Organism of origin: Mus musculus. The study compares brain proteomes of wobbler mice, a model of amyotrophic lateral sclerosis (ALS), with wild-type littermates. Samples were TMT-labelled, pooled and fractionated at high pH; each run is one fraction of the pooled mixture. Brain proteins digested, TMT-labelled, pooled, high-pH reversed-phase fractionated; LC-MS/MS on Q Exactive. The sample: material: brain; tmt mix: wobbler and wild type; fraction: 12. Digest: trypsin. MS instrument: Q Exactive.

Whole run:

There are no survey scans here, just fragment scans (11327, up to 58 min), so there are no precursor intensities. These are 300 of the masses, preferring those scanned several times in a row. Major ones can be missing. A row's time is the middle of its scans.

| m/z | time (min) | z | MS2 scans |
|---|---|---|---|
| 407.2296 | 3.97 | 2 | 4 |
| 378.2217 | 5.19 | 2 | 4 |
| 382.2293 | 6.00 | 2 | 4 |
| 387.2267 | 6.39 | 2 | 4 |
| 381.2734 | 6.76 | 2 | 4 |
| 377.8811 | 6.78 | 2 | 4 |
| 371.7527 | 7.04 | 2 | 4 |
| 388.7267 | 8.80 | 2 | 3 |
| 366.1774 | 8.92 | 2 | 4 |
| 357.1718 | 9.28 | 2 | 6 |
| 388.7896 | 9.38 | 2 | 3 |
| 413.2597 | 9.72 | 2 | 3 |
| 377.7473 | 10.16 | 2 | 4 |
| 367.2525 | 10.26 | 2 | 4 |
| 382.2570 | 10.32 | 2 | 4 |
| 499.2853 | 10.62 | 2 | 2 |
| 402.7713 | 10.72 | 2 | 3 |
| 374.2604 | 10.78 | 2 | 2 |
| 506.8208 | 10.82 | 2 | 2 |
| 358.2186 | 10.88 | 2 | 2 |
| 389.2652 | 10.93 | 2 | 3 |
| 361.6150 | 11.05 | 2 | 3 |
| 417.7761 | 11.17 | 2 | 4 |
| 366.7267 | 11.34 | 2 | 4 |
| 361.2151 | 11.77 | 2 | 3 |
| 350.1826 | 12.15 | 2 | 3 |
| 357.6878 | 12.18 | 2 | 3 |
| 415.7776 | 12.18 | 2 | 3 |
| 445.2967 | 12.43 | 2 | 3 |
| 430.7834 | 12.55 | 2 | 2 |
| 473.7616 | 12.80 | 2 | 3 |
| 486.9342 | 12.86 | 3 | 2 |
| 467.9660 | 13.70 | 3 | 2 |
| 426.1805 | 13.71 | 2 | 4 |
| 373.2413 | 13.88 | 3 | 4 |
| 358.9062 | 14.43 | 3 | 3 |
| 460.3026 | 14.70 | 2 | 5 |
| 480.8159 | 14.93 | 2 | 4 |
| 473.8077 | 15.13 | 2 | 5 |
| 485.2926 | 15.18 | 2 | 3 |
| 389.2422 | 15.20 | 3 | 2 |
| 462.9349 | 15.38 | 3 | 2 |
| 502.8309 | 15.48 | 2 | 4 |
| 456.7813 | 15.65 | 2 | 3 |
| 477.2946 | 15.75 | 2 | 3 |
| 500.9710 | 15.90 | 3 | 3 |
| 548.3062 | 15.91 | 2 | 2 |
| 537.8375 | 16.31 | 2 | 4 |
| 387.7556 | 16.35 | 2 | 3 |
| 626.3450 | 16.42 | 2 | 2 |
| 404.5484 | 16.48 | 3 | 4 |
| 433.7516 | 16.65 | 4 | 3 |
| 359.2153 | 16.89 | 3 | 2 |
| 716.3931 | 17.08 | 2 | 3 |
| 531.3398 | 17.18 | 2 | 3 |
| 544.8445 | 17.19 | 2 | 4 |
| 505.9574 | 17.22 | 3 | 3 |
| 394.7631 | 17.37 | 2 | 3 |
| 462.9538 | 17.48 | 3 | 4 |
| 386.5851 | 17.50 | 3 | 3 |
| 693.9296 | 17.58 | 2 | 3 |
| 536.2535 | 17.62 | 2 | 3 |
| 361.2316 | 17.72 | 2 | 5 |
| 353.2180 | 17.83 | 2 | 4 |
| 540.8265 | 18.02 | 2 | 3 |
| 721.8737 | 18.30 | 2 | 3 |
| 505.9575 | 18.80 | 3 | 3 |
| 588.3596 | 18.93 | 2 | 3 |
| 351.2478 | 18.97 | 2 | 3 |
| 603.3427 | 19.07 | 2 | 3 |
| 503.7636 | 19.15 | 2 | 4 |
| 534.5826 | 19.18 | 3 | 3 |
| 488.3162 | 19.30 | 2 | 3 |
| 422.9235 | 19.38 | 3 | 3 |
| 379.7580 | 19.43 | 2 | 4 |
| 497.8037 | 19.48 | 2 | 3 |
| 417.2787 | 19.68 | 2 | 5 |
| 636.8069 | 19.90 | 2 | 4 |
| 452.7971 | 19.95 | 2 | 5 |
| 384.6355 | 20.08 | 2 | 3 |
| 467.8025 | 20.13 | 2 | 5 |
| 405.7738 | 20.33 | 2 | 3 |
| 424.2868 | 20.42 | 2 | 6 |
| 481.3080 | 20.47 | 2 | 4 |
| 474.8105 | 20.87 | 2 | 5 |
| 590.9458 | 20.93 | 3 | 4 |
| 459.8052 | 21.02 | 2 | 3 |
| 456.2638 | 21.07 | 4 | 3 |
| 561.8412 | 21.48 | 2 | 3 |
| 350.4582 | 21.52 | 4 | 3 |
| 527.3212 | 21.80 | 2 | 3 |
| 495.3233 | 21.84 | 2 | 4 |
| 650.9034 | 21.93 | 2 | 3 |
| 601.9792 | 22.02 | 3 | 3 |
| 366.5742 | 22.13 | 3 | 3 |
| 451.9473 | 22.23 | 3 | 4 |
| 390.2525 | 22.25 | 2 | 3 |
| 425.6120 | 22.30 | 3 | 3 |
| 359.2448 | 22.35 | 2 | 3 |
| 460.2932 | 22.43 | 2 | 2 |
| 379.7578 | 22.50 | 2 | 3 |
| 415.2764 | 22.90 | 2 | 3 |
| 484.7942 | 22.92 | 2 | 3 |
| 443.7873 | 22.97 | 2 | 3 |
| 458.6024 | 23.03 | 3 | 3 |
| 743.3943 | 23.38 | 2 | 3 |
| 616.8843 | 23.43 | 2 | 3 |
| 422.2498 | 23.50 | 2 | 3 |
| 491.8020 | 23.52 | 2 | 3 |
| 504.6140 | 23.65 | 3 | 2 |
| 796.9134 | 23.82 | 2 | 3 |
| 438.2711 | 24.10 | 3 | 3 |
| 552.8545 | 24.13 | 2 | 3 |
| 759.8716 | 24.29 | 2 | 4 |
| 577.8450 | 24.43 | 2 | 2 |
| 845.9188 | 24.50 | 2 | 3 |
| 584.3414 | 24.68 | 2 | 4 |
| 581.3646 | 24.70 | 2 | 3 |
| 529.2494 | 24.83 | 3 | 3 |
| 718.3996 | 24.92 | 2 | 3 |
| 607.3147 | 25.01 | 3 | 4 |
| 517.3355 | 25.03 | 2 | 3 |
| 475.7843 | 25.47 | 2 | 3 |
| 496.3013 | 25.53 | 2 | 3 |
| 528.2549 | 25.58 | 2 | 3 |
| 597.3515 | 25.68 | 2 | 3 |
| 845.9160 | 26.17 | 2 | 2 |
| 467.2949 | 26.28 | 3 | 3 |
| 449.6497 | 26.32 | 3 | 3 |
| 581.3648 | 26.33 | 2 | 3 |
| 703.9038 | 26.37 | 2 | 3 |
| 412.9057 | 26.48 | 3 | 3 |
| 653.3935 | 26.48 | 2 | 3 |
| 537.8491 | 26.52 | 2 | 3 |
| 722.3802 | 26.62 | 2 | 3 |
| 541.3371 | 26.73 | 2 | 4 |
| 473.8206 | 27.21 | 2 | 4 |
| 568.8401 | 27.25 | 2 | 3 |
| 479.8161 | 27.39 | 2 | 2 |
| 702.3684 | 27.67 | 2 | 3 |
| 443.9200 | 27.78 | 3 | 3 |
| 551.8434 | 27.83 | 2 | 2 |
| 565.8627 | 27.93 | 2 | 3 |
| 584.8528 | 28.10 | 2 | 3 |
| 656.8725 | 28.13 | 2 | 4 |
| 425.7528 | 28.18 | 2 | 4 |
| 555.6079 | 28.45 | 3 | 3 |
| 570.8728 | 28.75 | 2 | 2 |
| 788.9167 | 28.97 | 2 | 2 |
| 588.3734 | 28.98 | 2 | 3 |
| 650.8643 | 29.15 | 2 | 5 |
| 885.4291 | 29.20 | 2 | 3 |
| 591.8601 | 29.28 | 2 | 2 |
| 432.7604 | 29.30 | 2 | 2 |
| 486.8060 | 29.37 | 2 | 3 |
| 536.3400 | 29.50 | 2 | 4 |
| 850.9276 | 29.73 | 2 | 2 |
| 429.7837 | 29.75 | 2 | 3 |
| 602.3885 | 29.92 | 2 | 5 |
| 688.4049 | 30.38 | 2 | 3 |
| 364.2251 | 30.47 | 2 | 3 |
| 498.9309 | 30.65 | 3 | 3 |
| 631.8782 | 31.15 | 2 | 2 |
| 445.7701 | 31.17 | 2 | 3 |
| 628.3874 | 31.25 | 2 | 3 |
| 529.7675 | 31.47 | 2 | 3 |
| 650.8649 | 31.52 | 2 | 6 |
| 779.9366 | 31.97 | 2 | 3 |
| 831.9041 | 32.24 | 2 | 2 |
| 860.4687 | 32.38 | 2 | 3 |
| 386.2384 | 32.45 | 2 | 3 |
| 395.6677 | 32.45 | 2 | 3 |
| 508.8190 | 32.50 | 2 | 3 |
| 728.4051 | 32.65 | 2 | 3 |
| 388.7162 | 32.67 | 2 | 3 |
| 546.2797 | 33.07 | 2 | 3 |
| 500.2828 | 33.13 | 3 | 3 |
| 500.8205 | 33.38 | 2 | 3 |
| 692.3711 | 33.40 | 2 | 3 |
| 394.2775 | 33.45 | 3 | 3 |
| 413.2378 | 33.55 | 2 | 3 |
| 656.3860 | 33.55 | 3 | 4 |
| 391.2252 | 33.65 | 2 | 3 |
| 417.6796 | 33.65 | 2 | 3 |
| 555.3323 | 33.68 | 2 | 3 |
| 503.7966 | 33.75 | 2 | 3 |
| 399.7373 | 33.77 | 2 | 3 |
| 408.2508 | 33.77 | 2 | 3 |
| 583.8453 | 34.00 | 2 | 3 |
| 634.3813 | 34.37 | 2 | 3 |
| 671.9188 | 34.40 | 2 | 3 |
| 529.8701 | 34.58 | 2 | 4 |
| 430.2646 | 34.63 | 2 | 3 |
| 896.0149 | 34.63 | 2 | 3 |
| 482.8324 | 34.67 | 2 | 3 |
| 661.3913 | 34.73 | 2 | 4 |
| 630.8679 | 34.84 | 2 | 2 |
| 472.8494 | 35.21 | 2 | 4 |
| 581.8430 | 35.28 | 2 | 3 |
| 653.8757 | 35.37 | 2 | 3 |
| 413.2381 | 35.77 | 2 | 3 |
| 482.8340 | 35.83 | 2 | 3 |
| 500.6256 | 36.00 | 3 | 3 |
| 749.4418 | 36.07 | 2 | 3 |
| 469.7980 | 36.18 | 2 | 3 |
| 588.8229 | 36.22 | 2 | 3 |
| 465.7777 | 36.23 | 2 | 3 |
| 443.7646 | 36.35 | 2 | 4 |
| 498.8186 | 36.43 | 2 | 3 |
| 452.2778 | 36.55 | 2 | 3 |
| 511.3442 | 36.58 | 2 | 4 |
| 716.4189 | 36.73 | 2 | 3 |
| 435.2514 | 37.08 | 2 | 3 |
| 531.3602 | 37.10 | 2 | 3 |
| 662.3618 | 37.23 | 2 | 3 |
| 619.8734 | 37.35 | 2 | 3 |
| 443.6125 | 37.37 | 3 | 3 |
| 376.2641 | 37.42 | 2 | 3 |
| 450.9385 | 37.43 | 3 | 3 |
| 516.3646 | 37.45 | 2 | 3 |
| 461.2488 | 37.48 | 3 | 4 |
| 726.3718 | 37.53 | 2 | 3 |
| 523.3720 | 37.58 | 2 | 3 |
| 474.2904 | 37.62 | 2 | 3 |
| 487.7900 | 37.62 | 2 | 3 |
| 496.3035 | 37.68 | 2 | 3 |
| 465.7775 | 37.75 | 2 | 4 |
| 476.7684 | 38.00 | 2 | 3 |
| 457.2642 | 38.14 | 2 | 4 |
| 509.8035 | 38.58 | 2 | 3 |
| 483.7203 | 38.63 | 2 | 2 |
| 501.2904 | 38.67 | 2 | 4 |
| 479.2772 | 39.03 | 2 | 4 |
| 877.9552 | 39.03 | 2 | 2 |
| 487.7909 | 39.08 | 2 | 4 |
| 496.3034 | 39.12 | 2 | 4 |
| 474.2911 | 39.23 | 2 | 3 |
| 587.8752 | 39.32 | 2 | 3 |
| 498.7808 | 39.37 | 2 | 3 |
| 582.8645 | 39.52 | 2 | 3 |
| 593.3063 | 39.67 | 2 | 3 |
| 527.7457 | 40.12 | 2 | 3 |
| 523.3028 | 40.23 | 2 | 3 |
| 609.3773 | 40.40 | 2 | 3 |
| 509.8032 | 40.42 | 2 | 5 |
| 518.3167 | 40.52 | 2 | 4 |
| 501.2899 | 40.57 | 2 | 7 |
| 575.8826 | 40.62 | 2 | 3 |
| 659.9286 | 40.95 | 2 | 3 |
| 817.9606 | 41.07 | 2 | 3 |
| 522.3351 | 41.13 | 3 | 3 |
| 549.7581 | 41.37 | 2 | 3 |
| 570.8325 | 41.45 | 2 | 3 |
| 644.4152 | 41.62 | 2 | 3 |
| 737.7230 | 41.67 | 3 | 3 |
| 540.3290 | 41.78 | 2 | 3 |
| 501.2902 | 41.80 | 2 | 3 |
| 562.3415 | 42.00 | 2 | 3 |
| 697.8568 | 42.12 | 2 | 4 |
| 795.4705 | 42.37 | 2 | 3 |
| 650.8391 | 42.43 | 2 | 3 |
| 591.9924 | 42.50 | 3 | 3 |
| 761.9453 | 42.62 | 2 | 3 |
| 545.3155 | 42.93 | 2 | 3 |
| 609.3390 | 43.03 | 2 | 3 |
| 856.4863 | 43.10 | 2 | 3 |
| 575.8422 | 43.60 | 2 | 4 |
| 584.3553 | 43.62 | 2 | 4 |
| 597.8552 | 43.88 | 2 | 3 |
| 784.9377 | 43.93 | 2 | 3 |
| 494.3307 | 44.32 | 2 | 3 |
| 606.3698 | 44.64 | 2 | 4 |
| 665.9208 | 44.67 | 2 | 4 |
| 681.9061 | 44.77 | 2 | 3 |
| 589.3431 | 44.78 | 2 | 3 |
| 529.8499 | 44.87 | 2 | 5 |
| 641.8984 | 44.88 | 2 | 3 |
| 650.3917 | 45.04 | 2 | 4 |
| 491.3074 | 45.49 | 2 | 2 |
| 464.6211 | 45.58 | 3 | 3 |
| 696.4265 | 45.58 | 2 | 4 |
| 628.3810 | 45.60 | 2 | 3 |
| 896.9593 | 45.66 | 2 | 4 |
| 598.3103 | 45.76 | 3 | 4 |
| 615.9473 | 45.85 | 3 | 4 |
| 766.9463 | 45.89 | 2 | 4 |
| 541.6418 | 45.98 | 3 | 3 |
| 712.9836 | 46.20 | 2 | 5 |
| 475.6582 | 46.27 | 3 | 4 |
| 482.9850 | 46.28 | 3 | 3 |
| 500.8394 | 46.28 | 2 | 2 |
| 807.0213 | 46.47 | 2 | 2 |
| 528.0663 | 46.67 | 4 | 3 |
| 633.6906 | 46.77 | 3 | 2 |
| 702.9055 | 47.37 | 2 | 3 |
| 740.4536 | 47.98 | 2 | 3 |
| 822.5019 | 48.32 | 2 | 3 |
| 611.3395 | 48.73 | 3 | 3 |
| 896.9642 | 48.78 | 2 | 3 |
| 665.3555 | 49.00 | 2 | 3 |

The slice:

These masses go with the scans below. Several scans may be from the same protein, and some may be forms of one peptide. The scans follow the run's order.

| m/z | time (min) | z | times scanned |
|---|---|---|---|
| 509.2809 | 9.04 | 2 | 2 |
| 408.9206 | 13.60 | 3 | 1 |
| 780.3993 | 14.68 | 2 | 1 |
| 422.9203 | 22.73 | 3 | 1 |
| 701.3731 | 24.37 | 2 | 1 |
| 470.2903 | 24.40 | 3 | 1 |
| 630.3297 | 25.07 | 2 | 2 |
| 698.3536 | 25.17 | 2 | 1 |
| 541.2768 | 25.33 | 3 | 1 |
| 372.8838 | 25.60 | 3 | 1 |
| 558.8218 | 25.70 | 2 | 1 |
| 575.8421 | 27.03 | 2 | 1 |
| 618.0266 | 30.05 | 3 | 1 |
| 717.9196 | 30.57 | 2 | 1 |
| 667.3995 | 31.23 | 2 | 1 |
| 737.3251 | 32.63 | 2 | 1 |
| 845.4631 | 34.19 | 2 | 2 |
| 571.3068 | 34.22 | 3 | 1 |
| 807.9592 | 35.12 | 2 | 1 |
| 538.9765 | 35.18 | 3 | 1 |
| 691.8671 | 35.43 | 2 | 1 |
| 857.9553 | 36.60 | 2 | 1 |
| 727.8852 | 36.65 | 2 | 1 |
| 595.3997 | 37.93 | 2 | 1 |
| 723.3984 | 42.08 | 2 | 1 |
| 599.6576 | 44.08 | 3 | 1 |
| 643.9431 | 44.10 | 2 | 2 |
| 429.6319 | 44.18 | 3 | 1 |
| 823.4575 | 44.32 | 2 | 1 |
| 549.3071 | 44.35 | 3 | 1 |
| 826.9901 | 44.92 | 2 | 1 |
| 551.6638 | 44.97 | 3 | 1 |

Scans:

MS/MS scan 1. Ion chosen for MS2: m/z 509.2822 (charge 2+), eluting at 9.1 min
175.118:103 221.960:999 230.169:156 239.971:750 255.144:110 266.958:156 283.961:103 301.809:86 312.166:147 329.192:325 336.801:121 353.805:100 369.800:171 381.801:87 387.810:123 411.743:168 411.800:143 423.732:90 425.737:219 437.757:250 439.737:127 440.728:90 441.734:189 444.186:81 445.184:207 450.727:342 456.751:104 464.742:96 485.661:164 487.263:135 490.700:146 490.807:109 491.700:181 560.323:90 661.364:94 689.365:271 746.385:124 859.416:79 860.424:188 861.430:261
Matches: {"(+229.16)-TQTEGPR": "95%"}
Source protein: Proline-rich transmembrane protein 2 (Prrt2, E9PUL5)
Fragment assignments: {"y1": 175.118, "whole tag": 230.169, "y2-NH3": 255.144, "y3-NH3": 312.166, "y3": 329.192, "b3": 560.323, "b4": 689.365, "b5": 746.385}

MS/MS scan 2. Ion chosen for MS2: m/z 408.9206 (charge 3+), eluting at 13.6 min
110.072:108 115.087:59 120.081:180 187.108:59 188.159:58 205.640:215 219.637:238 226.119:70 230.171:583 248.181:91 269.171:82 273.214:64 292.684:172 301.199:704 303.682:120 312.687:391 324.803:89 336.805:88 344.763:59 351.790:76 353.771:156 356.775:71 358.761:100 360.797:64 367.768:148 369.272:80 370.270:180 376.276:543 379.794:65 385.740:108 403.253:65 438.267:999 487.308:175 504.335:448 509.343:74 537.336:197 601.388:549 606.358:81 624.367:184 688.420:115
Matches: {"(+229.16)-AHVSPQK(+229.16)": "99%"}
Source protein: Protein bassoon (Bsn, O88737)
Fragment assignments: {"immonium H": 110.072, "int VS": 187.108, "b2^2+": 219.637, "int PQ": 226.119, "whole tag": 230.171, "b3^2+": 269.171, "a1": 273.214, "y3-NH3^2+": 292.684, "y3^2+": 301.199, "b4-H2O^2+": 303.682, "b4^2+": 312.687, "y1": 376.276, "b2": 438.267, "y2-NH3": 487.308, "y2": 504.335, "a3": 509.343, "b3": 537.336, "y3": 601.388, "b4-H2O": 606.358, "b4": 624.367, "y4": 688.420}

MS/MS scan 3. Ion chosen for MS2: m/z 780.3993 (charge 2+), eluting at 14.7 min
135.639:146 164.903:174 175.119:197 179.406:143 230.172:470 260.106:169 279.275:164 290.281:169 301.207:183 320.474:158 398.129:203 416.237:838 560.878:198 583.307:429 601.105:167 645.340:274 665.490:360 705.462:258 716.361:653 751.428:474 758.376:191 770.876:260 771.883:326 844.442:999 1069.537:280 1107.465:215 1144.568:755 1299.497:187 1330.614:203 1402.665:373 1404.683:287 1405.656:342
Matches: {"(+229.16)-ADTQAQPQMQGR": "90%"}
Source protein: Protein bassoon (Bsn, O88737)
Fragment assignments: {"y1": 175.119, "whole tag": 230.172, "int QM": 260.106, "b1": 301.207, "b2": 416.237, "b4": 645.340, "y6": 716.361, "precursor-NH3^2+": 771.883, "b6": 844.442, "b8": 1069.537, "y10": 1144.568}

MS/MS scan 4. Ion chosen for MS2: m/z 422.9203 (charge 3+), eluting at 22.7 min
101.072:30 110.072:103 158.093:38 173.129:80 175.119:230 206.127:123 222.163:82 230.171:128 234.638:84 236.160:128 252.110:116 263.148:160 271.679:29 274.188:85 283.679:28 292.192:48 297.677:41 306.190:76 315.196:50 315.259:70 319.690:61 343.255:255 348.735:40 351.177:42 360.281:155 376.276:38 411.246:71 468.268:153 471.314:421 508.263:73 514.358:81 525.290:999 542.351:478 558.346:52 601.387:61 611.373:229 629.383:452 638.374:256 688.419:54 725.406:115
Matches: {"(+229.16)-IQASLGGHVR": "99%"}
Source protein: Long-chain-fatty-acid--CoA ligase 6 (Acsl6, Q91WC3)
Fragment assignments: {"immonium Q": 101.072, "immonium H": 110.072, "y1-NH3": 158.093, "y1": 175.119, "y3^2+": 206.127, "whole tag": 230.171, "y4^2+": 234.638, "int GGH": 252.110, "y5^2+": 263.148, "y2": 274.188, "a1": 315.259, "y6^2+": 319.690, "b1": 343.255, "int GGHV": 351.177, "y3": 411.246, "y4": 468.268, "b2": 471.314, "y5-NH3": 508.263, "a3": 514.358, "y5": 525.290, "b3": 542.351, "a4": 601.387, "b4-H2O": 611.373, "b4": 629.383, "y6": 638.374, "y7": 725.406}

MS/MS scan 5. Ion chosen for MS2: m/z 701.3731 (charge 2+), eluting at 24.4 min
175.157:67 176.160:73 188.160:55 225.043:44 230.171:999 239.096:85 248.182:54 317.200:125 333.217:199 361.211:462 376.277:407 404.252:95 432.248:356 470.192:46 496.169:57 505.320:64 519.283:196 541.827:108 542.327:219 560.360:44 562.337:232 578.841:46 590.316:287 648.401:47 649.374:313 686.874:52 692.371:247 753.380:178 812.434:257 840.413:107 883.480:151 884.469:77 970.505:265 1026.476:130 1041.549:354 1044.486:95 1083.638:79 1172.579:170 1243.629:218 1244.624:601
Matches: {"(+229.16)-MASAYSGEK(+229.16)": "99%"}
Source protein: Protein bassoon (Bsn, O88737)
Fragment assignments: {"whole tag": 230.171, "a1": 333.217, "b1": 361.211, "y1": 376.277, "a2": 404.252, "b2": 432.248, "y2": 505.320, "b3": 519.283, "y3": 562.337, "b4": 590.316, "y4": 649.374, "precursor-H2O^2+": 692.371, "b5": 753.380, "y5": 812.434, "b6": 840.413, "y6": 883.480, "y7": 970.505, "b8": 1026.476, "y8": 1041.549}

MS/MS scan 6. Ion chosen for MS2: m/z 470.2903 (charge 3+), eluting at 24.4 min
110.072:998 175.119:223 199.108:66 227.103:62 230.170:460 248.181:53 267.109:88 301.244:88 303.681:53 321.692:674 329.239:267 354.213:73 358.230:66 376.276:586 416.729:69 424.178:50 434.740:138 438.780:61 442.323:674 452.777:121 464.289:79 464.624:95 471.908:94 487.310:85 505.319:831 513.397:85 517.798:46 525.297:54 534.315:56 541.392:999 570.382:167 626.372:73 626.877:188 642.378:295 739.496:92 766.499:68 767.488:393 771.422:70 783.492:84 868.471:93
Matches: {"(+229.16)-VLVPEHEK(+229.16)": "99%"}
Source protein: Prolyl endopeptidase (Prep, Q9QUR6)
Fragment assignments: {"immonium H": 110.072, "int PE-CO": 199.108, "int PE": 227.103, "whole tag": 230.170, "int EH": 267.109, "a1": 301.244, "y3^2+": 321.692, "b1": 329.239, "y1": 376.276, "y5^2+": 434.740, "b2": 442.323, "b6^2+": 452.777, "precursor-H2O^3+": 464.289, "precursor-H2O^3+ iso1": 464.624, "y2-H2O": 487.310, "y2": 505.319, "a3": 513.397, "b3": 541.392, "y3": 642.378, "a5": 739.496, "b5": 767.488, "y4": 771.422, "y5": 868.471}

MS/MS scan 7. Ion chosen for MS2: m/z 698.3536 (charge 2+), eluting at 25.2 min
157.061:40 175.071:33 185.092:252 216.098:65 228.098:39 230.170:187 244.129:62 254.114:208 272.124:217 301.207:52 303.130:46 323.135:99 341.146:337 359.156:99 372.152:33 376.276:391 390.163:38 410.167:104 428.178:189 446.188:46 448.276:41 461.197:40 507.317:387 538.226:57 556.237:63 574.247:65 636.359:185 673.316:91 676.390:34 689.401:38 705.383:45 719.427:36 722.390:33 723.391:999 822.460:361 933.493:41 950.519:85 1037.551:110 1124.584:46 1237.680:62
Matches: {"(+42.01)-AASSSQVSEMK(+229.16)": "99%"}
Source protein: Proline-rich transmembrane protein 2 (Prrt2, E9PUL5)
Fragment assignments: {"int SS-H2O": 157.061, "int SS": 175.071, "b2": 185.092, "int SQ": 216.098, "whole tag": 230.170, "a3": 244.129, "b3-H2O": 254.114, "b3": 272.124, "int SSQ": 303.130, "b4-H2O": 341.146, "b4": 359.156, "y1": 376.276, "int SSSQ": 390.163, "b5-H2O": 428.178, "b5": 446.188, "y2": 507.317, "b6-H2O": 556.237, "b6": 574.247, "y3": 636.359, "b7": 673.316, "y4-H2O": 705.383, "y4": 723.391, "y5": 822.460, "y6-NH3": 933.493, "y6": 950.519, "y7": 1037.551, "y8": 1124.584}

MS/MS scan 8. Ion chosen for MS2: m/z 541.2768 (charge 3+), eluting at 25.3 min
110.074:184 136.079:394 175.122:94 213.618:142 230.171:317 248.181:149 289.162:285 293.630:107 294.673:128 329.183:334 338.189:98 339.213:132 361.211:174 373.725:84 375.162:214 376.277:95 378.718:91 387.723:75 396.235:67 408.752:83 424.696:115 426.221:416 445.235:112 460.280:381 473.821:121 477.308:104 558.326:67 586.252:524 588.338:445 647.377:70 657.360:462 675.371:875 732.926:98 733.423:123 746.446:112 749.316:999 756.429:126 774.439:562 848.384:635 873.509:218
Matches: {"(+229.16)-MVQSVVYC(+57.02)HGGR": "99%"}
Source protein: a variant or close relative of Long-chain-fatty-acid--CoA ligase 6 (Acsl6, Q91WC3)
Fragment assignments: {"whole tag": 230.171, "y3": 289.162, "y5^2+": 293.630, "b1": 361.211, "y6^2+": 375.162, "y7^2+": 424.696, "y4": 426.221, "b2": 460.280, "y5": 586.252, "b3": 588.338, "a4": 647.377, "b4-H2O": 657.360, "b4": 675.371, "a5": 746.446, "y6": 749.316, "b5-H2O": 756.429, "b5": 774.439, "y7": 848.384, "b6": 873.509}

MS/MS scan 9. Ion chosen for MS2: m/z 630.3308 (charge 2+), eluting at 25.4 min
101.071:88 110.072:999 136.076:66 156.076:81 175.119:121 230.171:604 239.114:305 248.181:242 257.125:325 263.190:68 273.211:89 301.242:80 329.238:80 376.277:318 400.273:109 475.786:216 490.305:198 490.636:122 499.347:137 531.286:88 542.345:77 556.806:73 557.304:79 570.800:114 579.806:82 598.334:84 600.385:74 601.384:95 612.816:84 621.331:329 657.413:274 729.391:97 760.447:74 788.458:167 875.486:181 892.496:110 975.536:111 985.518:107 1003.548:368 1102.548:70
Matches: {"(+229.16)-GLVTGMSQHT": "99%"}
Source protein: Exocyst complex component 6 (Exoc6, Q8R313)
Fragment assignments: {"immonium Q": 101.071, "immonium H": 110.072, "whole tag": 230.171, "y2-H2O": 239.114, "y2": 257.125, "b2": 400.273, "b3": 499.347, "b9^2+": 570.800, "b4": 600.385, "precursor-H2O^2+": 621.331, "b5": 657.413, "b6": 788.458, "b7": 875.486, "b8-H2O": 985.518, "b8": 1003.548}

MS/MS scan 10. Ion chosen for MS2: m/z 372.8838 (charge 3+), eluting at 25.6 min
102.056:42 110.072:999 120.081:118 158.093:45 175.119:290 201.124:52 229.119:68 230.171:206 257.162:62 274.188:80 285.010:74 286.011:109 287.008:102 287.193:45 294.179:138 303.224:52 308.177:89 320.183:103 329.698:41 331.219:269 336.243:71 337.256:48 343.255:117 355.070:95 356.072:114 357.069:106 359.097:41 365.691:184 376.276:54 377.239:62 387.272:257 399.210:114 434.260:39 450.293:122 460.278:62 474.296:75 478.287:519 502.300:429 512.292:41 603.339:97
Matches: {"(+229.16)-TFHDLVR": "99%"}
Source protein: Ras-related protein M-Ras (Mras, O08989)
Fragment assignments: {"immonium H": 110.072, "immonium F": 120.081, "y1-NH3": 158.093, "y1": 175.119, "int DL-CO": 201.124, "int DL": 229.119, "whole tag": 230.171, "y2-NH3": 257.162, "y2": 274.188, "a1": 303.224, "b3^2+": 308.177, "y5^2+": 320.183, "b1": 331.219, "b4^2+": 365.691, "y3": 387.272, "a2": 450.293, "b2-H2O": 460.278, "b2": 478.287, "y4": 502.300}

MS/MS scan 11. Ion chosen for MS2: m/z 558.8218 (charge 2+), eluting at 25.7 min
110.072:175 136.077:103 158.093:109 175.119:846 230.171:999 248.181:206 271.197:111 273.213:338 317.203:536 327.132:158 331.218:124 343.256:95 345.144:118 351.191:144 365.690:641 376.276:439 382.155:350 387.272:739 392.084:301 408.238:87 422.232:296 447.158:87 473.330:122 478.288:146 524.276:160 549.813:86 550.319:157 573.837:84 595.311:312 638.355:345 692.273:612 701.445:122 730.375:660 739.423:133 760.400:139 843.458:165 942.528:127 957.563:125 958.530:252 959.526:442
The same neutral mass as scan 10, at another charge and at about the same time. Shared peaks include scan 10's b1, b2, b4^2+, y1 and y3.
Matches: {"(+229.16)-TFHDLVR": "95%"}
Source protein: Ras-related protein M-Ras (Mras, O08989)
Fragment assignments: {"immonium H": 110.072, "y1-NH3": 158.093, "y1": 175.119, "whole tag": 230.171, "b1": 331.218, "b4^2+": 365.690, "y3": 387.272, "b5^2+": 422.232, "b2": 478.288, "precursor-H2O^2+": 549.813, "b4": 730.375, "b5": 843.458, "b6": 942.528}

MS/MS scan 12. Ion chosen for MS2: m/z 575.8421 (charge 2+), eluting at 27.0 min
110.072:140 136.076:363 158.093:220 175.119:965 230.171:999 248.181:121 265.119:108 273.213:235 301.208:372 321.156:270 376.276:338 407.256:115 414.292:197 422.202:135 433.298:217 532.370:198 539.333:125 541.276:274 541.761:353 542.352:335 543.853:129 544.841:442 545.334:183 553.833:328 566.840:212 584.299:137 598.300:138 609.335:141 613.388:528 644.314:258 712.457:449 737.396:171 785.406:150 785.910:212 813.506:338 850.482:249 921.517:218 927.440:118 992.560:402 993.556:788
Matches: {"(+229.16)-ALQAVTYR": "99%"}
Source protein: F-box only protein 41 (Fbxo41, Q6NS60)
Fragment assignments: {"immonium Y": 136.076, "y1-NH3": 158.093, "y1": 175.119, "whole tag": 230.171, "int TY": 265.119, "a1": 273.213, "b1": 301.208, "y2-NH3": 321.156, "b2": 414.292, "y3-NH3": 422.202, "b3": 542.352, "precursor-H2O^2+": 566.840, "y5": 609.335, "b4": 613.388, "b5": 712.457, "y6": 737.396, "b6": 813.506, "y7": 850.482}

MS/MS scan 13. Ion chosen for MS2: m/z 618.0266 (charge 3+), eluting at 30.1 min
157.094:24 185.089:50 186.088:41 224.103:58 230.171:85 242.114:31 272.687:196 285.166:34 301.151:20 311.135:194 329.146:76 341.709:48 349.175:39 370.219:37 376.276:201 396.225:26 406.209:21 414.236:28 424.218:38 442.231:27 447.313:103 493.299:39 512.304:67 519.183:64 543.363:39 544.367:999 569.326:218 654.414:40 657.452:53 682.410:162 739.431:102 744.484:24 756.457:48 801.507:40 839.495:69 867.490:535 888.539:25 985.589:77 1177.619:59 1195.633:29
Matches: {"(+229.16)-GPQGLGQPSGSLPAK(+229.16)": "99%"}
Source protein: Protein bassoon (Bsn, O88737)
Fragment assignments: {"int QG": 186.088, "int PSG-H2O": 224.103, "whole tag": 230.171, "int PSG": 242.114, "y3^2+": 272.687, "int PSGS": 329.146, "y1": 376.276, "int PQGL": 396.225, "int PSGSL": 442.231, "y2": 447.313, "y8^2+": 493.299, "b3": 512.304, "y3": 544.367, "b4": 569.326, "a5": 654.414, "y4": 657.452, "b5": 682.410, "b6": 739.431, "y5": 744.484, "y6": 801.507, "a7": 839.495, "b7": 867.490, "y7": 888.539, "y8": 985.589, "b11-H2O": 1177.619, "b11": 1195.633}

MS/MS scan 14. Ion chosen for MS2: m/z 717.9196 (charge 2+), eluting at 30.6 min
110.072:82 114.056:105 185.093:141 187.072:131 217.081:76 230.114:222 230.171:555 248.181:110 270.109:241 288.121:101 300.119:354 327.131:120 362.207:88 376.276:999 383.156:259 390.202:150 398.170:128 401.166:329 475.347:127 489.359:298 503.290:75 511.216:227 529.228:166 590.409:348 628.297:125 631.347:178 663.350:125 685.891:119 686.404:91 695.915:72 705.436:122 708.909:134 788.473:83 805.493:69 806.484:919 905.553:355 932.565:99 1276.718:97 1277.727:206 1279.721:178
Matches: {"(+229.16)-C(+57.02)IQVTEVK(+229.16)": "99%"}
Source protein: BAI1-associated protein 3 (Baiap3, Q80TT2)
Fragment assignments: {"whole tag": 230.171, "a1": 362.207, "y1": 376.276, "b1": 390.202, "y2": 475.347, "b2": 503.290, "b3": 631.347, "y4": 705.436, "y6": 932.565}

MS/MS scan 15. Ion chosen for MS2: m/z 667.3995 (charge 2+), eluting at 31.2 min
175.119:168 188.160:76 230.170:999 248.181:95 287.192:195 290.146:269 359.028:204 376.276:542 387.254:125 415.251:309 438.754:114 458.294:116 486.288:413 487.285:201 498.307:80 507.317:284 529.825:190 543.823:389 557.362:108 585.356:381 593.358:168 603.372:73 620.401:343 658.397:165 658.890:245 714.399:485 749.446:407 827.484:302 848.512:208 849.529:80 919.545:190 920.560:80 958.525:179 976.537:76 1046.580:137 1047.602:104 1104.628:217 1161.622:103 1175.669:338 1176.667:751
Matches: {"(+229.16)-GQAVELMK(+229.16)": "99%"}
Source protein: Protein phosphatase 1E (Ppm1e, Q80TL0)
Fragment assignments: {"whole tag": 230.170, "b1": 287.192, "y1": 376.276, "a2": 387.254, "b2": 415.251, "a3": 458.294, "b3": 486.288, "y2": 507.317, "a4": 557.362, "b4": 585.356, "y3-NH3": 603.372, "y3": 620.401, "precursor-H2O^2+": 658.397, "precursor-NH3^2+": 658.890, "b5": 714.399, "y4": 749.446, "b6": 827.484, "y5": 848.512, "y6": 919.545, "b7": 958.525, "y7": 1047.602}

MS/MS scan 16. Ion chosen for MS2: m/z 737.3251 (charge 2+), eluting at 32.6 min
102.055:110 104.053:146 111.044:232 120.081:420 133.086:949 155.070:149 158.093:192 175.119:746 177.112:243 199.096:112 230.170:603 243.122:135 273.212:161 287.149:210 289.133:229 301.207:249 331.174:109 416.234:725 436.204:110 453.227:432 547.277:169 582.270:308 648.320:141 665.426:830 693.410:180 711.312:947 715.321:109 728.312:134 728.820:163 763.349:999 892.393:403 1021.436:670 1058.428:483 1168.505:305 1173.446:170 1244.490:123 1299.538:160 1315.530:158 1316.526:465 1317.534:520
Matches: {"(+229.16)-ADMTDEEFMR": "99%"}
Source protein: Protein bassoon (Bsn, O88737)
Fragment assignments: {"immonium E": 102.055, "immonium M": 104.053, "immonium F": 120.081, "y1-NH3": 158.093, "y1": 175.119, "whole tag": 230.170, "a1": 273.212, "y2-NH3": 289.133, "b1": 301.207, "b2": 416.234, "y3-NH3": 436.204, "y3": 453.227, "b3": 547.277, "y4": 582.270, "b4": 648.320, "y5": 711.312, "precursor-NH3^2+": 728.820, "b5": 763.349, "b6": 892.393, "b7": 1021.436, "y8": 1058.428, "b8": 1168.505, "y9": 1173.446, "b9": 1299.538}

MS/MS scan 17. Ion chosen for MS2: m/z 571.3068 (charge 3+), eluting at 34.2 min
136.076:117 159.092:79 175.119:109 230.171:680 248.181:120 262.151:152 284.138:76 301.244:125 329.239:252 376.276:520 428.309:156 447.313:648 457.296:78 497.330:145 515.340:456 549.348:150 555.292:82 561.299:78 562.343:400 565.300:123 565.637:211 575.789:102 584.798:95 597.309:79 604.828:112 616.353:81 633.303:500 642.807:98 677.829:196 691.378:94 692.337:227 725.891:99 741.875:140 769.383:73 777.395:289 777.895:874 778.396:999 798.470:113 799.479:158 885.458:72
Matches: {"(+229.16)-VVSPWNSEDAK(+229.16) and a sodium ion in place of a proton (+21.982 Da), position not fixed by the fragments": "90%"}
Source protein: Pyruvate dehydrogenase E1 component subunit beta, mitochondrial (Pdhb, Q9D051)
Fragment assignments: {"immonium W": 159.092, "whole tag": 230.171, "a1": 301.244, "b1": 329.239, "y1": 376.276, "b2": 428.309, "y2": 447.313, "b3-H2O": 497.330, "b3": 515.340, "y3": 562.343, "precursor-H2O^3+": 565.300, "precursor-NH3^3+": 565.637, "y9^2+": 642.807, "y10^2+": 692.337, "b5": 798.470}

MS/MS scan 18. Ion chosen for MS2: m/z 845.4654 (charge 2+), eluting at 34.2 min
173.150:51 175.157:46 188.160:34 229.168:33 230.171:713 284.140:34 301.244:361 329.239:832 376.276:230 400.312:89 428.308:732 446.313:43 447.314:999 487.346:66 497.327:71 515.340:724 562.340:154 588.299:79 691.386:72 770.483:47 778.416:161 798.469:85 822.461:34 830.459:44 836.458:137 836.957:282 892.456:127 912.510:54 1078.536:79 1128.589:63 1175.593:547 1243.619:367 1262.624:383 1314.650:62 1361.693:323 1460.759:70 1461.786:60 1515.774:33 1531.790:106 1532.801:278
Against scan 17, the neutral mass is about 21.98 Da lighter. The peaks in common include that scan's b1, b2, b3, b5, y1, y2 and y3.
Matches: {"(+229.16)-VVSPWNSEDAK(+229.16)": "99%"}
Source protein: Pyruvate dehydrogenase E1 component subunit beta, mitochondrial (Pdhb, Q9D051)
Fragment assignments: {"whole tag": 230.171, "int PW": 284.140, "a1": 301.244, "b1": 329.239, "y1": 376.276, "a2": 400.312, "b2": 428.308, "y2": 447.314, "a3": 487.346, "b3-H2O": 497.327, "b3": 515.340, "y3": 562.340, "y8^2+": 588.299, "y4": 691.386, "a5": 770.483, "y5": 778.416, "b5": 798.469, "precursor-H2O^2+": 836.458, "precursor-NH3^2+": 836.957, "y6": 892.456, "b6": 912.510, "y7": 1078.536, "b8": 1128.589, "y8": 1175.593, "b9": 1243.619, "y9": 1262.624, "b10": 1314.650, "y10": 1361.693}

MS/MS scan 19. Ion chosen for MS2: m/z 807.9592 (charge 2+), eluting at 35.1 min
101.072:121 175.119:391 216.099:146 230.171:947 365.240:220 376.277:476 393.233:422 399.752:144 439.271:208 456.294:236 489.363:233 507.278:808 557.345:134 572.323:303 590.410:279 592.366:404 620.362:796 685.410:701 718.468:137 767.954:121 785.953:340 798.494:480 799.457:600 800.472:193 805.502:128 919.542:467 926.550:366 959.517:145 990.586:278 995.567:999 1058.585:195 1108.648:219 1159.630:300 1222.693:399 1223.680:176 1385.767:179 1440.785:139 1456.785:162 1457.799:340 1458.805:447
Matches: {"(+229.16)-YNLPNQVTPLAR": "99%"}
Source protein: Protein bassoon (Bsn, O88737)
Fragment assignments: {"immonium Q": 101.072, "y1": 175.119, "whole tag": 230.171, "a1": 365.240, "b1": 393.233, "y4-NH3": 439.271, "y4": 456.294, "b2": 507.278, "y5": 557.345, "a3": 592.366, "b3": 620.362, "precursor-NH3^2+": 799.457, "b6": 959.517, "y9": 995.567, "b7": 1058.585, "y10": 1108.648, "b8": 1159.630, "y11": 1222.693}

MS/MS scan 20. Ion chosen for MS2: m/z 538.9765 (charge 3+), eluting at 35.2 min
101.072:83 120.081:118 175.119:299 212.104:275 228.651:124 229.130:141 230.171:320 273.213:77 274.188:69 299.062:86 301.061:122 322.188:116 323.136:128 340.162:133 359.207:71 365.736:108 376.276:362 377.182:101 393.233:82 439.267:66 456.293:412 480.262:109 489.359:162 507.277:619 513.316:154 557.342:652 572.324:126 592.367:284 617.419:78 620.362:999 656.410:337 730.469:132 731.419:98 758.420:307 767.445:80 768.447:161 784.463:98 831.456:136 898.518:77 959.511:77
The same neutral mass as scan 19, at another charge and at about the same time. Shared peaks include scan 19's b1, b2, b3, b6, y1, y4 and y5.
Matches: {"(+229.16)-YNLPNQVTPLAR": "99%"}
Source protein: Protein bassoon (Bsn, O88737)
Fragment assignments: {"immonium Q": 101.072, "y1": 175.119, "int PN": 212.104, "y4^2+": 228.651, "y2-NH3": 229.130, "whole tag": 230.171, "int PNQ": 340.162, "b1": 393.233, "y4-NH3": 439.267, "y4": 456.293, "b2": 507.277, "y5": 557.342, "a3": 592.367, "b3": 620.362, "y6": 656.410, "y7-NH3": 767.445, "y7": 784.463, "b5": 831.456, "y8": 898.518, "b6": 959.511}

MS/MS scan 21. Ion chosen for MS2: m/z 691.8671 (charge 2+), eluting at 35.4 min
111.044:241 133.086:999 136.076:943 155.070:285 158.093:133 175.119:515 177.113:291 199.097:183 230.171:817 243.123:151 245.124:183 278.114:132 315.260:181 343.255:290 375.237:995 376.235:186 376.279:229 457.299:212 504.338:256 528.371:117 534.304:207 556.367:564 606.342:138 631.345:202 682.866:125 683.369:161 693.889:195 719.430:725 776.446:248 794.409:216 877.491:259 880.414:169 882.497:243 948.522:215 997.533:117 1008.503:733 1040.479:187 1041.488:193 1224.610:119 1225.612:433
Matches: {"(+229.16)-LC(+57.02)QYVDISR": "99%"}
Source protein: TBC domain-containing protein kinase-like protein (Tbck, Q8BM85)
Fragment assignments: {"immonium Y": 136.076, "y1-NH3": 158.093, "y1": 175.119, "whole tag": 230.171, "y2-NH3": 245.124, "a1": 315.260, "b1": 343.255, "y3": 375.237, "b3": 631.345, "precursor-H2O^2+": 682.866, "precursor-H2O^2+ iso1": 683.369, "b4": 794.409, "b6": 1008.503, "y8": 1040.479, "y8 iso1": 1041.488}

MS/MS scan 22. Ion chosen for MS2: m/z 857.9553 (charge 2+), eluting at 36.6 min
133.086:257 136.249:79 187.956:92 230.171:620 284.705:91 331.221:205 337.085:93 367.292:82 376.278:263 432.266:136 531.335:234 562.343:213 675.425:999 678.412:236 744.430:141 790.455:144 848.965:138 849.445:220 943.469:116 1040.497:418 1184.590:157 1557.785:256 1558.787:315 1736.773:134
Matches: {"(+229.16)-TTVFSC(+57.02)N(+0.98)LGEK(+229.16)": "99%"}
Source protein: Fatty acid-binding protein 5 (Fabp5, Q05816)
Fragment assignments: {"whole tag": 230.171, "b1": 331.221, "y1": 376.278, "b2": 432.266, "b3": 531.335, "y3": 562.343, "y4": 675.425, "b4": 678.412, "y5": 790.455, "precursor-H2O^2+": 848.965, "precursor-NH3^2+": 849.445, "b7": 1040.497, "y8": 1184.590}

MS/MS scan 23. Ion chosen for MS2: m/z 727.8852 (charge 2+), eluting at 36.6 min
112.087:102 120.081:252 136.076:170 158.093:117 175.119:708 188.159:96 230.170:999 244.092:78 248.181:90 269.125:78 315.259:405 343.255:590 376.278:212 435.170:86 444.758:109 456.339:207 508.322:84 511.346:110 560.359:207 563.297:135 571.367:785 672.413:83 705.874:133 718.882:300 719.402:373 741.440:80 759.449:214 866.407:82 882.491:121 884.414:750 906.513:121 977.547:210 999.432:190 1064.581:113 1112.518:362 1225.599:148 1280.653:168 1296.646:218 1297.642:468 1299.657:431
Matches: {"(+229.16)-LLDTSFASSER": "99%"}
Source protein: Protein bassoon (Bsn, O88737)
Fragment assignments: {"immonium R-NH3": 112.087, "immonium F": 120.081, "y1-NH3": 158.093, "y1": 175.119, "whole tag": 230.170, "a1": 315.259, "b1": 343.255, "b2": 456.339, "b3": 571.367, "b4": 672.413, "precursor-H2O^2+": 718.882, "b5-H2O": 741.440, "b5": 759.449, "y8-H2O": 866.407, "y8": 884.414, "b6": 906.513, "b7": 977.547, "y9": 999.432, "b8": 1064.581, "y10": 1112.518, "b10": 1280.653}

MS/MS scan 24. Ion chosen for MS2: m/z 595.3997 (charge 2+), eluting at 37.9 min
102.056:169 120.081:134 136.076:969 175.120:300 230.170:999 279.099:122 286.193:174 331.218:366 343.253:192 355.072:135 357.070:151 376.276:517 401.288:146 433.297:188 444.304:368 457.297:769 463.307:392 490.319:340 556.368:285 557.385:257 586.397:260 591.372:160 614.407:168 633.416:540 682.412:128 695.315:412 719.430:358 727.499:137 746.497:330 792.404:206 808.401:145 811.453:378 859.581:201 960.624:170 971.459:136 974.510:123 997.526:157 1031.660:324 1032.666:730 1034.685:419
Matches: {"(+229.16)-TLLGLSK(+229.16)": "99%"}
Source protein: Nuclear pore complex protein Nup133 (Nup133, Q8R0G9)
Fragment assignments: {"whole tag": 230.170, "b1": 331.218, "y1": 376.276, "b2": 444.304, "y2": 463.307, "b3": 557.385, "precursor-H2O^2+": 586.397, "b4": 614.407, "y4": 633.416, "b5": 727.499, "y5": 746.497, "y6": 859.581}

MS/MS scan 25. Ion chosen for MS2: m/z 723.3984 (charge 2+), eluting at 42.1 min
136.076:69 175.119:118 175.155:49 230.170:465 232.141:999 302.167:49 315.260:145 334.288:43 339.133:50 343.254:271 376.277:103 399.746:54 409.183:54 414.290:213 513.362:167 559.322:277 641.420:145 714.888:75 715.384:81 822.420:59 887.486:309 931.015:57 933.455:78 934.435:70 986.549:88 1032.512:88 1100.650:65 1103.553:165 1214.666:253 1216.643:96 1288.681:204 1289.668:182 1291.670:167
Matches: {"(+229.16)-LAVQMDVLDGR": "99%"}
Source protein: Tetratricopeptide repeat protein 5 (Ttc5, Q99LG4)
Fragment assignments: {"y1": 175.119, "whole tag": 230.170, "y2": 232.141, "a1": 315.260, "b1": 343.254, "b2": 414.290, "b3": 513.362, "y5": 559.322, "b4": 641.420, "precursor-NH3^2+": 714.888, "precursor-NH3^2+ iso1": 715.384, "b6": 887.486, "y8": 933.455, "b7": 986.549, "y9": 1032.512, "y10": 1103.553, "b9": 1214.666}

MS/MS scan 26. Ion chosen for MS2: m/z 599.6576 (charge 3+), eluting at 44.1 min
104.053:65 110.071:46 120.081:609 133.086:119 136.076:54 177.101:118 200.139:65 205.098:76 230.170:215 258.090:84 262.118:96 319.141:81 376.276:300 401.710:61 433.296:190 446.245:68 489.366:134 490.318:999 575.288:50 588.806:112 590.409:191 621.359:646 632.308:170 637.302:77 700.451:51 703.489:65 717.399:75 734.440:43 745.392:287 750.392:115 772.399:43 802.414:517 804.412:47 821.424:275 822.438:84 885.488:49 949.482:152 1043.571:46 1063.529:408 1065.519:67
Matches: {"(+229.16)-TDEGLGFNIMGGK(+229.16)": "99%"}
Source protein: Protein lin-7 homolog B (Lin7b, O88951)
Fragment assignments: {"immonium M": 104.053, "immonium F": 120.081, "int GF-CO": 177.101, "int GF": 205.098, "whole tag": 230.170, "int FN": 262.118, "int GFN": 319.141, "y1": 376.276, "y2": 433.296, "b2": 446.245, "y3": 490.318, "b3": 575.288, "y4": 621.359, "b4": 632.308, "a5": 717.399, "y5": 734.440, "b5": 745.392, "b6": 802.414, "b7": 949.482, "b8": 1063.529}

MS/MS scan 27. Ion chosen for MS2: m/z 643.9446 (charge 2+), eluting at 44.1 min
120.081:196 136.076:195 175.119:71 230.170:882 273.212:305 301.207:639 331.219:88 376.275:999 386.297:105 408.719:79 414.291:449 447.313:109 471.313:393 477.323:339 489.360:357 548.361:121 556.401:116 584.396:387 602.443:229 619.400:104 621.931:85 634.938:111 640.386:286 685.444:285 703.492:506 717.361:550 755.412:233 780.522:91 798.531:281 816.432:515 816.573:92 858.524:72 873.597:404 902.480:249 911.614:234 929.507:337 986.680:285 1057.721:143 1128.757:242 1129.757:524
Matches: {"(+229.16)-ALGITLIK(+229.16)": "99%"}
Source protein: Glycerol-3-phosphate dehydrogenase 1-like protein (Gpd1l, Q3ULJ0)
Fragment assignments: {"whole tag": 230.170, "a1": 273.212, "b1": 301.207, "y1": 376.275, "a2": 386.297, "b2": 414.291, "b3": 471.313, "y2": 489.360, "a4": 556.401, "b4": 584.396, "y3": 602.443, "precursor-H2O^2+": 634.938, "b5": 685.444, "y4": 703.492, "b6-H2O": 780.522, "b6": 798.531, "y5": 816.573, "y6": 873.597, "b7": 911.614, "y7": 986.680}

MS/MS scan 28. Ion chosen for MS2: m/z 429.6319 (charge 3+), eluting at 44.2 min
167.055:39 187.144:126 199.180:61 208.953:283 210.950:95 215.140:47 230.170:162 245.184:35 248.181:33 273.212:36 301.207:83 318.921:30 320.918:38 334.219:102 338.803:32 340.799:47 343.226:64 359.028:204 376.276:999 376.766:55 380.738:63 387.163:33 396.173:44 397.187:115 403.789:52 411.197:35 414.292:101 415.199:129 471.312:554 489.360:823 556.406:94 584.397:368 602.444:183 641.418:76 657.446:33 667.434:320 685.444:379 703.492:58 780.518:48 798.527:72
Same neutral mass as scan 27, in a different charge state and at about the same time. Recurring here: that scan's b3, b4, b5, b6, y1, y2, y3 and y4.
Matches: {"(+229.16)-ALGITLIK(+229.16)": "99%"}
Source protein: Glycerol-3-phosphate dehydrogenase 1-like protein (Gpd1l, Q3ULJ0)
Fragment assignments: {"int IT-CO": 187.144, "int IT": 215.140, "whole tag": 230.170, "y2^2+": 245.184, "a1": 273.212, "b1": 301.207, "y1": 376.276, "b2": 414.292, "b3": 471.312, "y2": 489.360, "a4": 556.406, "b4": 584.397, "y3": 602.444, "a5": 657.446, "b5-H2O": 667.434, "b5": 685.444, "y4": 703.492, "b6-H2O": 780.518, "b6": 798.527}

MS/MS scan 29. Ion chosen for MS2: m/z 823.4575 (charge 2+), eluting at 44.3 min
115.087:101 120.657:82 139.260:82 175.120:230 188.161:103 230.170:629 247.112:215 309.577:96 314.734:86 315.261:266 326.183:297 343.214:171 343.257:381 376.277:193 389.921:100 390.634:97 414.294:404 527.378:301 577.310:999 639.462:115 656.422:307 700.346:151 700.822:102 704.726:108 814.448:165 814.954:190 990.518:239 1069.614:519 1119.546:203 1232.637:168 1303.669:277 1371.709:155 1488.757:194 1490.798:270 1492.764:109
Matches: {"(+229.16)-LAIEGLQDSFPAR": "99%"}
Source protein: Clavesin-1 (Clvs1, Q9D4C9) (or a close relative)
Fragment assignments: {"y1": 175.120, "whole tag": 230.170, "a1": 315.261, "y3-NH3": 326.183, "y3": 343.214, "b1": 343.257, "b2": 414.294, "b3": 527.378, "y5": 577.310, "b4": 656.422, "precursor-NH3^2+": 814.954, "b8": 1069.614, "y10": 1119.546, "y11": 1232.637, "y12": 1303.669}

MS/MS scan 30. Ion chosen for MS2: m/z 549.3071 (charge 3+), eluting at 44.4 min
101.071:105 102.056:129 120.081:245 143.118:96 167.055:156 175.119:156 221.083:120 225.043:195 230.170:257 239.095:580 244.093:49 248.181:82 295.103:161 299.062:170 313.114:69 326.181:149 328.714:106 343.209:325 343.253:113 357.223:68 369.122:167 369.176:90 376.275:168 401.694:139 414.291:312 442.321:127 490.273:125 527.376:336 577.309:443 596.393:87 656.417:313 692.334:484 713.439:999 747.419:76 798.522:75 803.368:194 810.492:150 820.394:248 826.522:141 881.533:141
The same neutral mass as scan 29, in a different charge state and at about the same time. The peaks in common include that scan's b1, b2, b3, b4, y1, y3 and y5.
Matches: {"(+229.16)-LAIEGLQDSFPAR": "99%"}
Source protein: Clavesin-1 (Clvs1, Q9D4C9) (or a close relative)
Fragment assignments: {"immonium Q": 101.071, "immonium E": 102.056, "immonium F": 120.081, "y1": 175.119, "whole tag": 230.170, "int QD": 244.093, "y3-NH3": 326.181, "y3": 343.209, "b1": 343.253, "y7-H2O^2+": 401.694, "b2": 414.291, "y4": 490.273, "b3": 527.376, "y5": 577.309, "b4": 656.417, "y6": 692.334, "b5": 713.439, "a6": 798.522, "y7-NH3": 803.368, "y7": 820.394, "b6": 826.522}

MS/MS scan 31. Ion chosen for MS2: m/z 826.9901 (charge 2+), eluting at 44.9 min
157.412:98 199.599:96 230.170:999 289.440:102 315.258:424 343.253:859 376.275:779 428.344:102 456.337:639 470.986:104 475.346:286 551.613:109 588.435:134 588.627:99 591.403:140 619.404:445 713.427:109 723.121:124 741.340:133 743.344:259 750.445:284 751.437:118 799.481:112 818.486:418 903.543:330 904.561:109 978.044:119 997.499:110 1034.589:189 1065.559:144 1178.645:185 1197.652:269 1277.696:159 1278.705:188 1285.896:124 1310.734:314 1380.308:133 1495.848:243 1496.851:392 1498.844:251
Matches: {"(+229.16)-ILYMSNNLVK(+229.16)": "99%"}
Source protein: Dynein axonemal light chain 1 (Dnal1, Q05A62)
Fragment assignments: {"whole tag": 230.170, "a1": 315.258, "b1": 343.253, "y1": 376.275, "a2": 428.344, "b2": 456.337, "y2": 475.346, "y3": 588.435, "a3": 591.403, "b3": 619.404, "b4": 750.445, "y5-NH3": 799.481, "precursor-NH3^2+": 818.486, "y6": 903.543, "y7": 1034.589, "b7": 1065.559, "b8": 1178.645, "y8": 1197.652, "b9": 1277.696, "b9 iso1": 1278.705, "y9": 1310.734}

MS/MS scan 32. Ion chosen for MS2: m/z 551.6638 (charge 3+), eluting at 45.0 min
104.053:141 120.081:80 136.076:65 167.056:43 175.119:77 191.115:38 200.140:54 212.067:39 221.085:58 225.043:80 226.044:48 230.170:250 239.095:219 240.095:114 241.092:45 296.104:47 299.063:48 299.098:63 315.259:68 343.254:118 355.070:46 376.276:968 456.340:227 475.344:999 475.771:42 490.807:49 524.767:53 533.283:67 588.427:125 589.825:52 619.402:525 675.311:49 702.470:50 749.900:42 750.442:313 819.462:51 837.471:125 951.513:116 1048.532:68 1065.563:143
The same neutral mass as scan 31, at another charge and at about the same time. The peaks in common include that scan's b1, b2, b3, b4, b7, y1, y2 and y3.
Matches: {"(+229.16)-ILYMSNNLVK(+229.16)": "99%"}
Source protein: Dynein axonemal light chain 1 (Dnal1, Q05A62)
Fragment assignments: {"immonium M": 104.053, "immonium Y": 136.076, "whole tag": 230.170, "a1": 315.259, "b1": 343.254, "y1": 376.276, "b2": 456.340, "y2": 475.344, "y3": 588.427, "b3": 619.402, "y4": 702.470, "b4": 750.442, "b5-H2O": 819.462, "b5": 837.471, "b6": 951.513, "b7-NH3": 1048.532, "b7": 1065.563}

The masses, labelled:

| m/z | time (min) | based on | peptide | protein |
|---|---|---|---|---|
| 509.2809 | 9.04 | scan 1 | (+229.16)-TQTEGPR | Prrt2 |
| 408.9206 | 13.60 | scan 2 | (+229.16)-AHVSPQK(+229.16) | Bsn |
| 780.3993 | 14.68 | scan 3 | (+229.16)-ADTQAQPQMQGR | Bsn |
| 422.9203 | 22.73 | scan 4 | (+229.16)-IQASLGGHVR | Acsl6 |
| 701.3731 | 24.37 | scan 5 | (+229.16)-MASAYSGEK(+229.16) | Bsn |
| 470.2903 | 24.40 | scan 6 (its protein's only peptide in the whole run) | (+229.16)-VLVPEHEK(+229.16) | Prep (rests on one peptide) |
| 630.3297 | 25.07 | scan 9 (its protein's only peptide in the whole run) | (+229.16)-GLVTGMSQHT | Exoc6 (rests on one peptide) |
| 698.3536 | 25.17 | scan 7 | (+42.01)-AASSSQVSEMK(+229.16) | Prrt2 |
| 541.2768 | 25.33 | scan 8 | (+229.16)-MVQSVVYC(+57.02)HGGR | a variant or close relative of Acsl6 |
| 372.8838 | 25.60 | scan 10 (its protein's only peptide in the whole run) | (+229.16)-TFHDLVR | Mras (rests on one peptide) |
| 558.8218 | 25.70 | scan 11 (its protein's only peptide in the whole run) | (+229.16)-TFHDLVR | Mras (rests on one peptide) |
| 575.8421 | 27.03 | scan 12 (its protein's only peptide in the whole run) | (+229.16)-ALQAVTYR | Fbxo41 (rests on one peptide) |
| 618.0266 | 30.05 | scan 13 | (+229.16)-GPQGLGQPSGSLPAK(+229.16) | Bsn |
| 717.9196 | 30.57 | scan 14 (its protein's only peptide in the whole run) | (+229.16)-C(+57.02)IQVTEVK(+229.16) | Baiap3 (rests on one peptide) |
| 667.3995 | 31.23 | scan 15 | (+229.16)-GQAVELMK(+229.16) | Ppm1e |
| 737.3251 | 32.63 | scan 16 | (+229.16)-ADMTDEEFMR | Bsn |
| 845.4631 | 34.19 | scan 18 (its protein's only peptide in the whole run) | (+229.16)-VVSPWNSEDAK(+229.16) | Pdhb (rests on one peptide) |
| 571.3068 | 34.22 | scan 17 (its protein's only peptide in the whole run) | (+229.16)-VVSPWNSEDAK(+229.16) and a sodium ion in place of a proton (+21.982 Da), position not fixed by the fragments | Pdhb (rests on one peptide) |
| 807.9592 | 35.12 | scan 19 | (+229.16)-YNLPNQVTPLAR | Bsn |
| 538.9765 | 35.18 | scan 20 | (+229.16)-YNLPNQVTPLAR | Bsn |
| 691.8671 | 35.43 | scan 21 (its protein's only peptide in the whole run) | (+229.16)-LC(+57.02)QYVDISR | Tbck (rests on one peptide) |
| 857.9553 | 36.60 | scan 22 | (+229.16)-TTVFSC(+57.02)N(+0.98)LGEK(+229.16) | Fabp5 |
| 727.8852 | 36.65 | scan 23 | (+229.16)-LLDTSFASSER | Bsn |
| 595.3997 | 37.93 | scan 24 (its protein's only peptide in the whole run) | (+229.16)-TLLGLSK(+229.16) | Nup133 (rests on one peptide) |
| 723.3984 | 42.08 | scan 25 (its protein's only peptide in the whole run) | (+229.16)-LAVQMDVLDGR | Ttc5 (rests on one peptide) |
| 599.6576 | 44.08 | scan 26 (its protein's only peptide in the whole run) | (+229.16)-TDEGLGFNIMGGK(+229.16) | Lin7b (rests on one peptide) |
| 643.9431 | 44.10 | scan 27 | (+229.16)-ALGITLIK(+229.16) | Gpd1l |
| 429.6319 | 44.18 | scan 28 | (+229.16)-ALGITLIK(+229.16) | Gpd1l |
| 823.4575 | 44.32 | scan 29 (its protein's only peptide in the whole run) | (+229.16)-LAIEGLQDSFPAR | Clvs1 (or a close relative) (rests on one peptide) |
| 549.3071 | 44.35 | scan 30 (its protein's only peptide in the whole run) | (+229.16)-LAIEGLQDSFPAR | Clvs1 (or a close relative) (rests on one peptide) |
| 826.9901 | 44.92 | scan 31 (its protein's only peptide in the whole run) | (+229.16)-ILYMSNNLVK(+229.16) | Dnal1 (rests on one peptide) |
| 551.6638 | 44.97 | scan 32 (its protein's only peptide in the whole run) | (+229.16)-ILYMSNNLVK(+229.16) | Dnal1 (rests on one peptide) |

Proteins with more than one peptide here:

- Scans 1 and 7: 2 peptides of Proline-rich transmembrane protein 2 (Prrt2, E9PUL5). These scans cover residues 2-12 and 20-26 of its 346 residues.
- Scans 2, 3, 5, 13, 16, 19, 20 and 23: 7 peptides of Protein bassoon (Bsn, O88737). These scans cover residues 556-570, 849-858, 1807-1818, 2815-2825, 2829-2835, 3455-3463 and 3748-3759 of its 3942 residues.
- Scans 4 and 8: 2 peptides of Long-chain-fatty-acid--CoA ligase 6 (Acsl6, Q91WC3) or of its close relatives.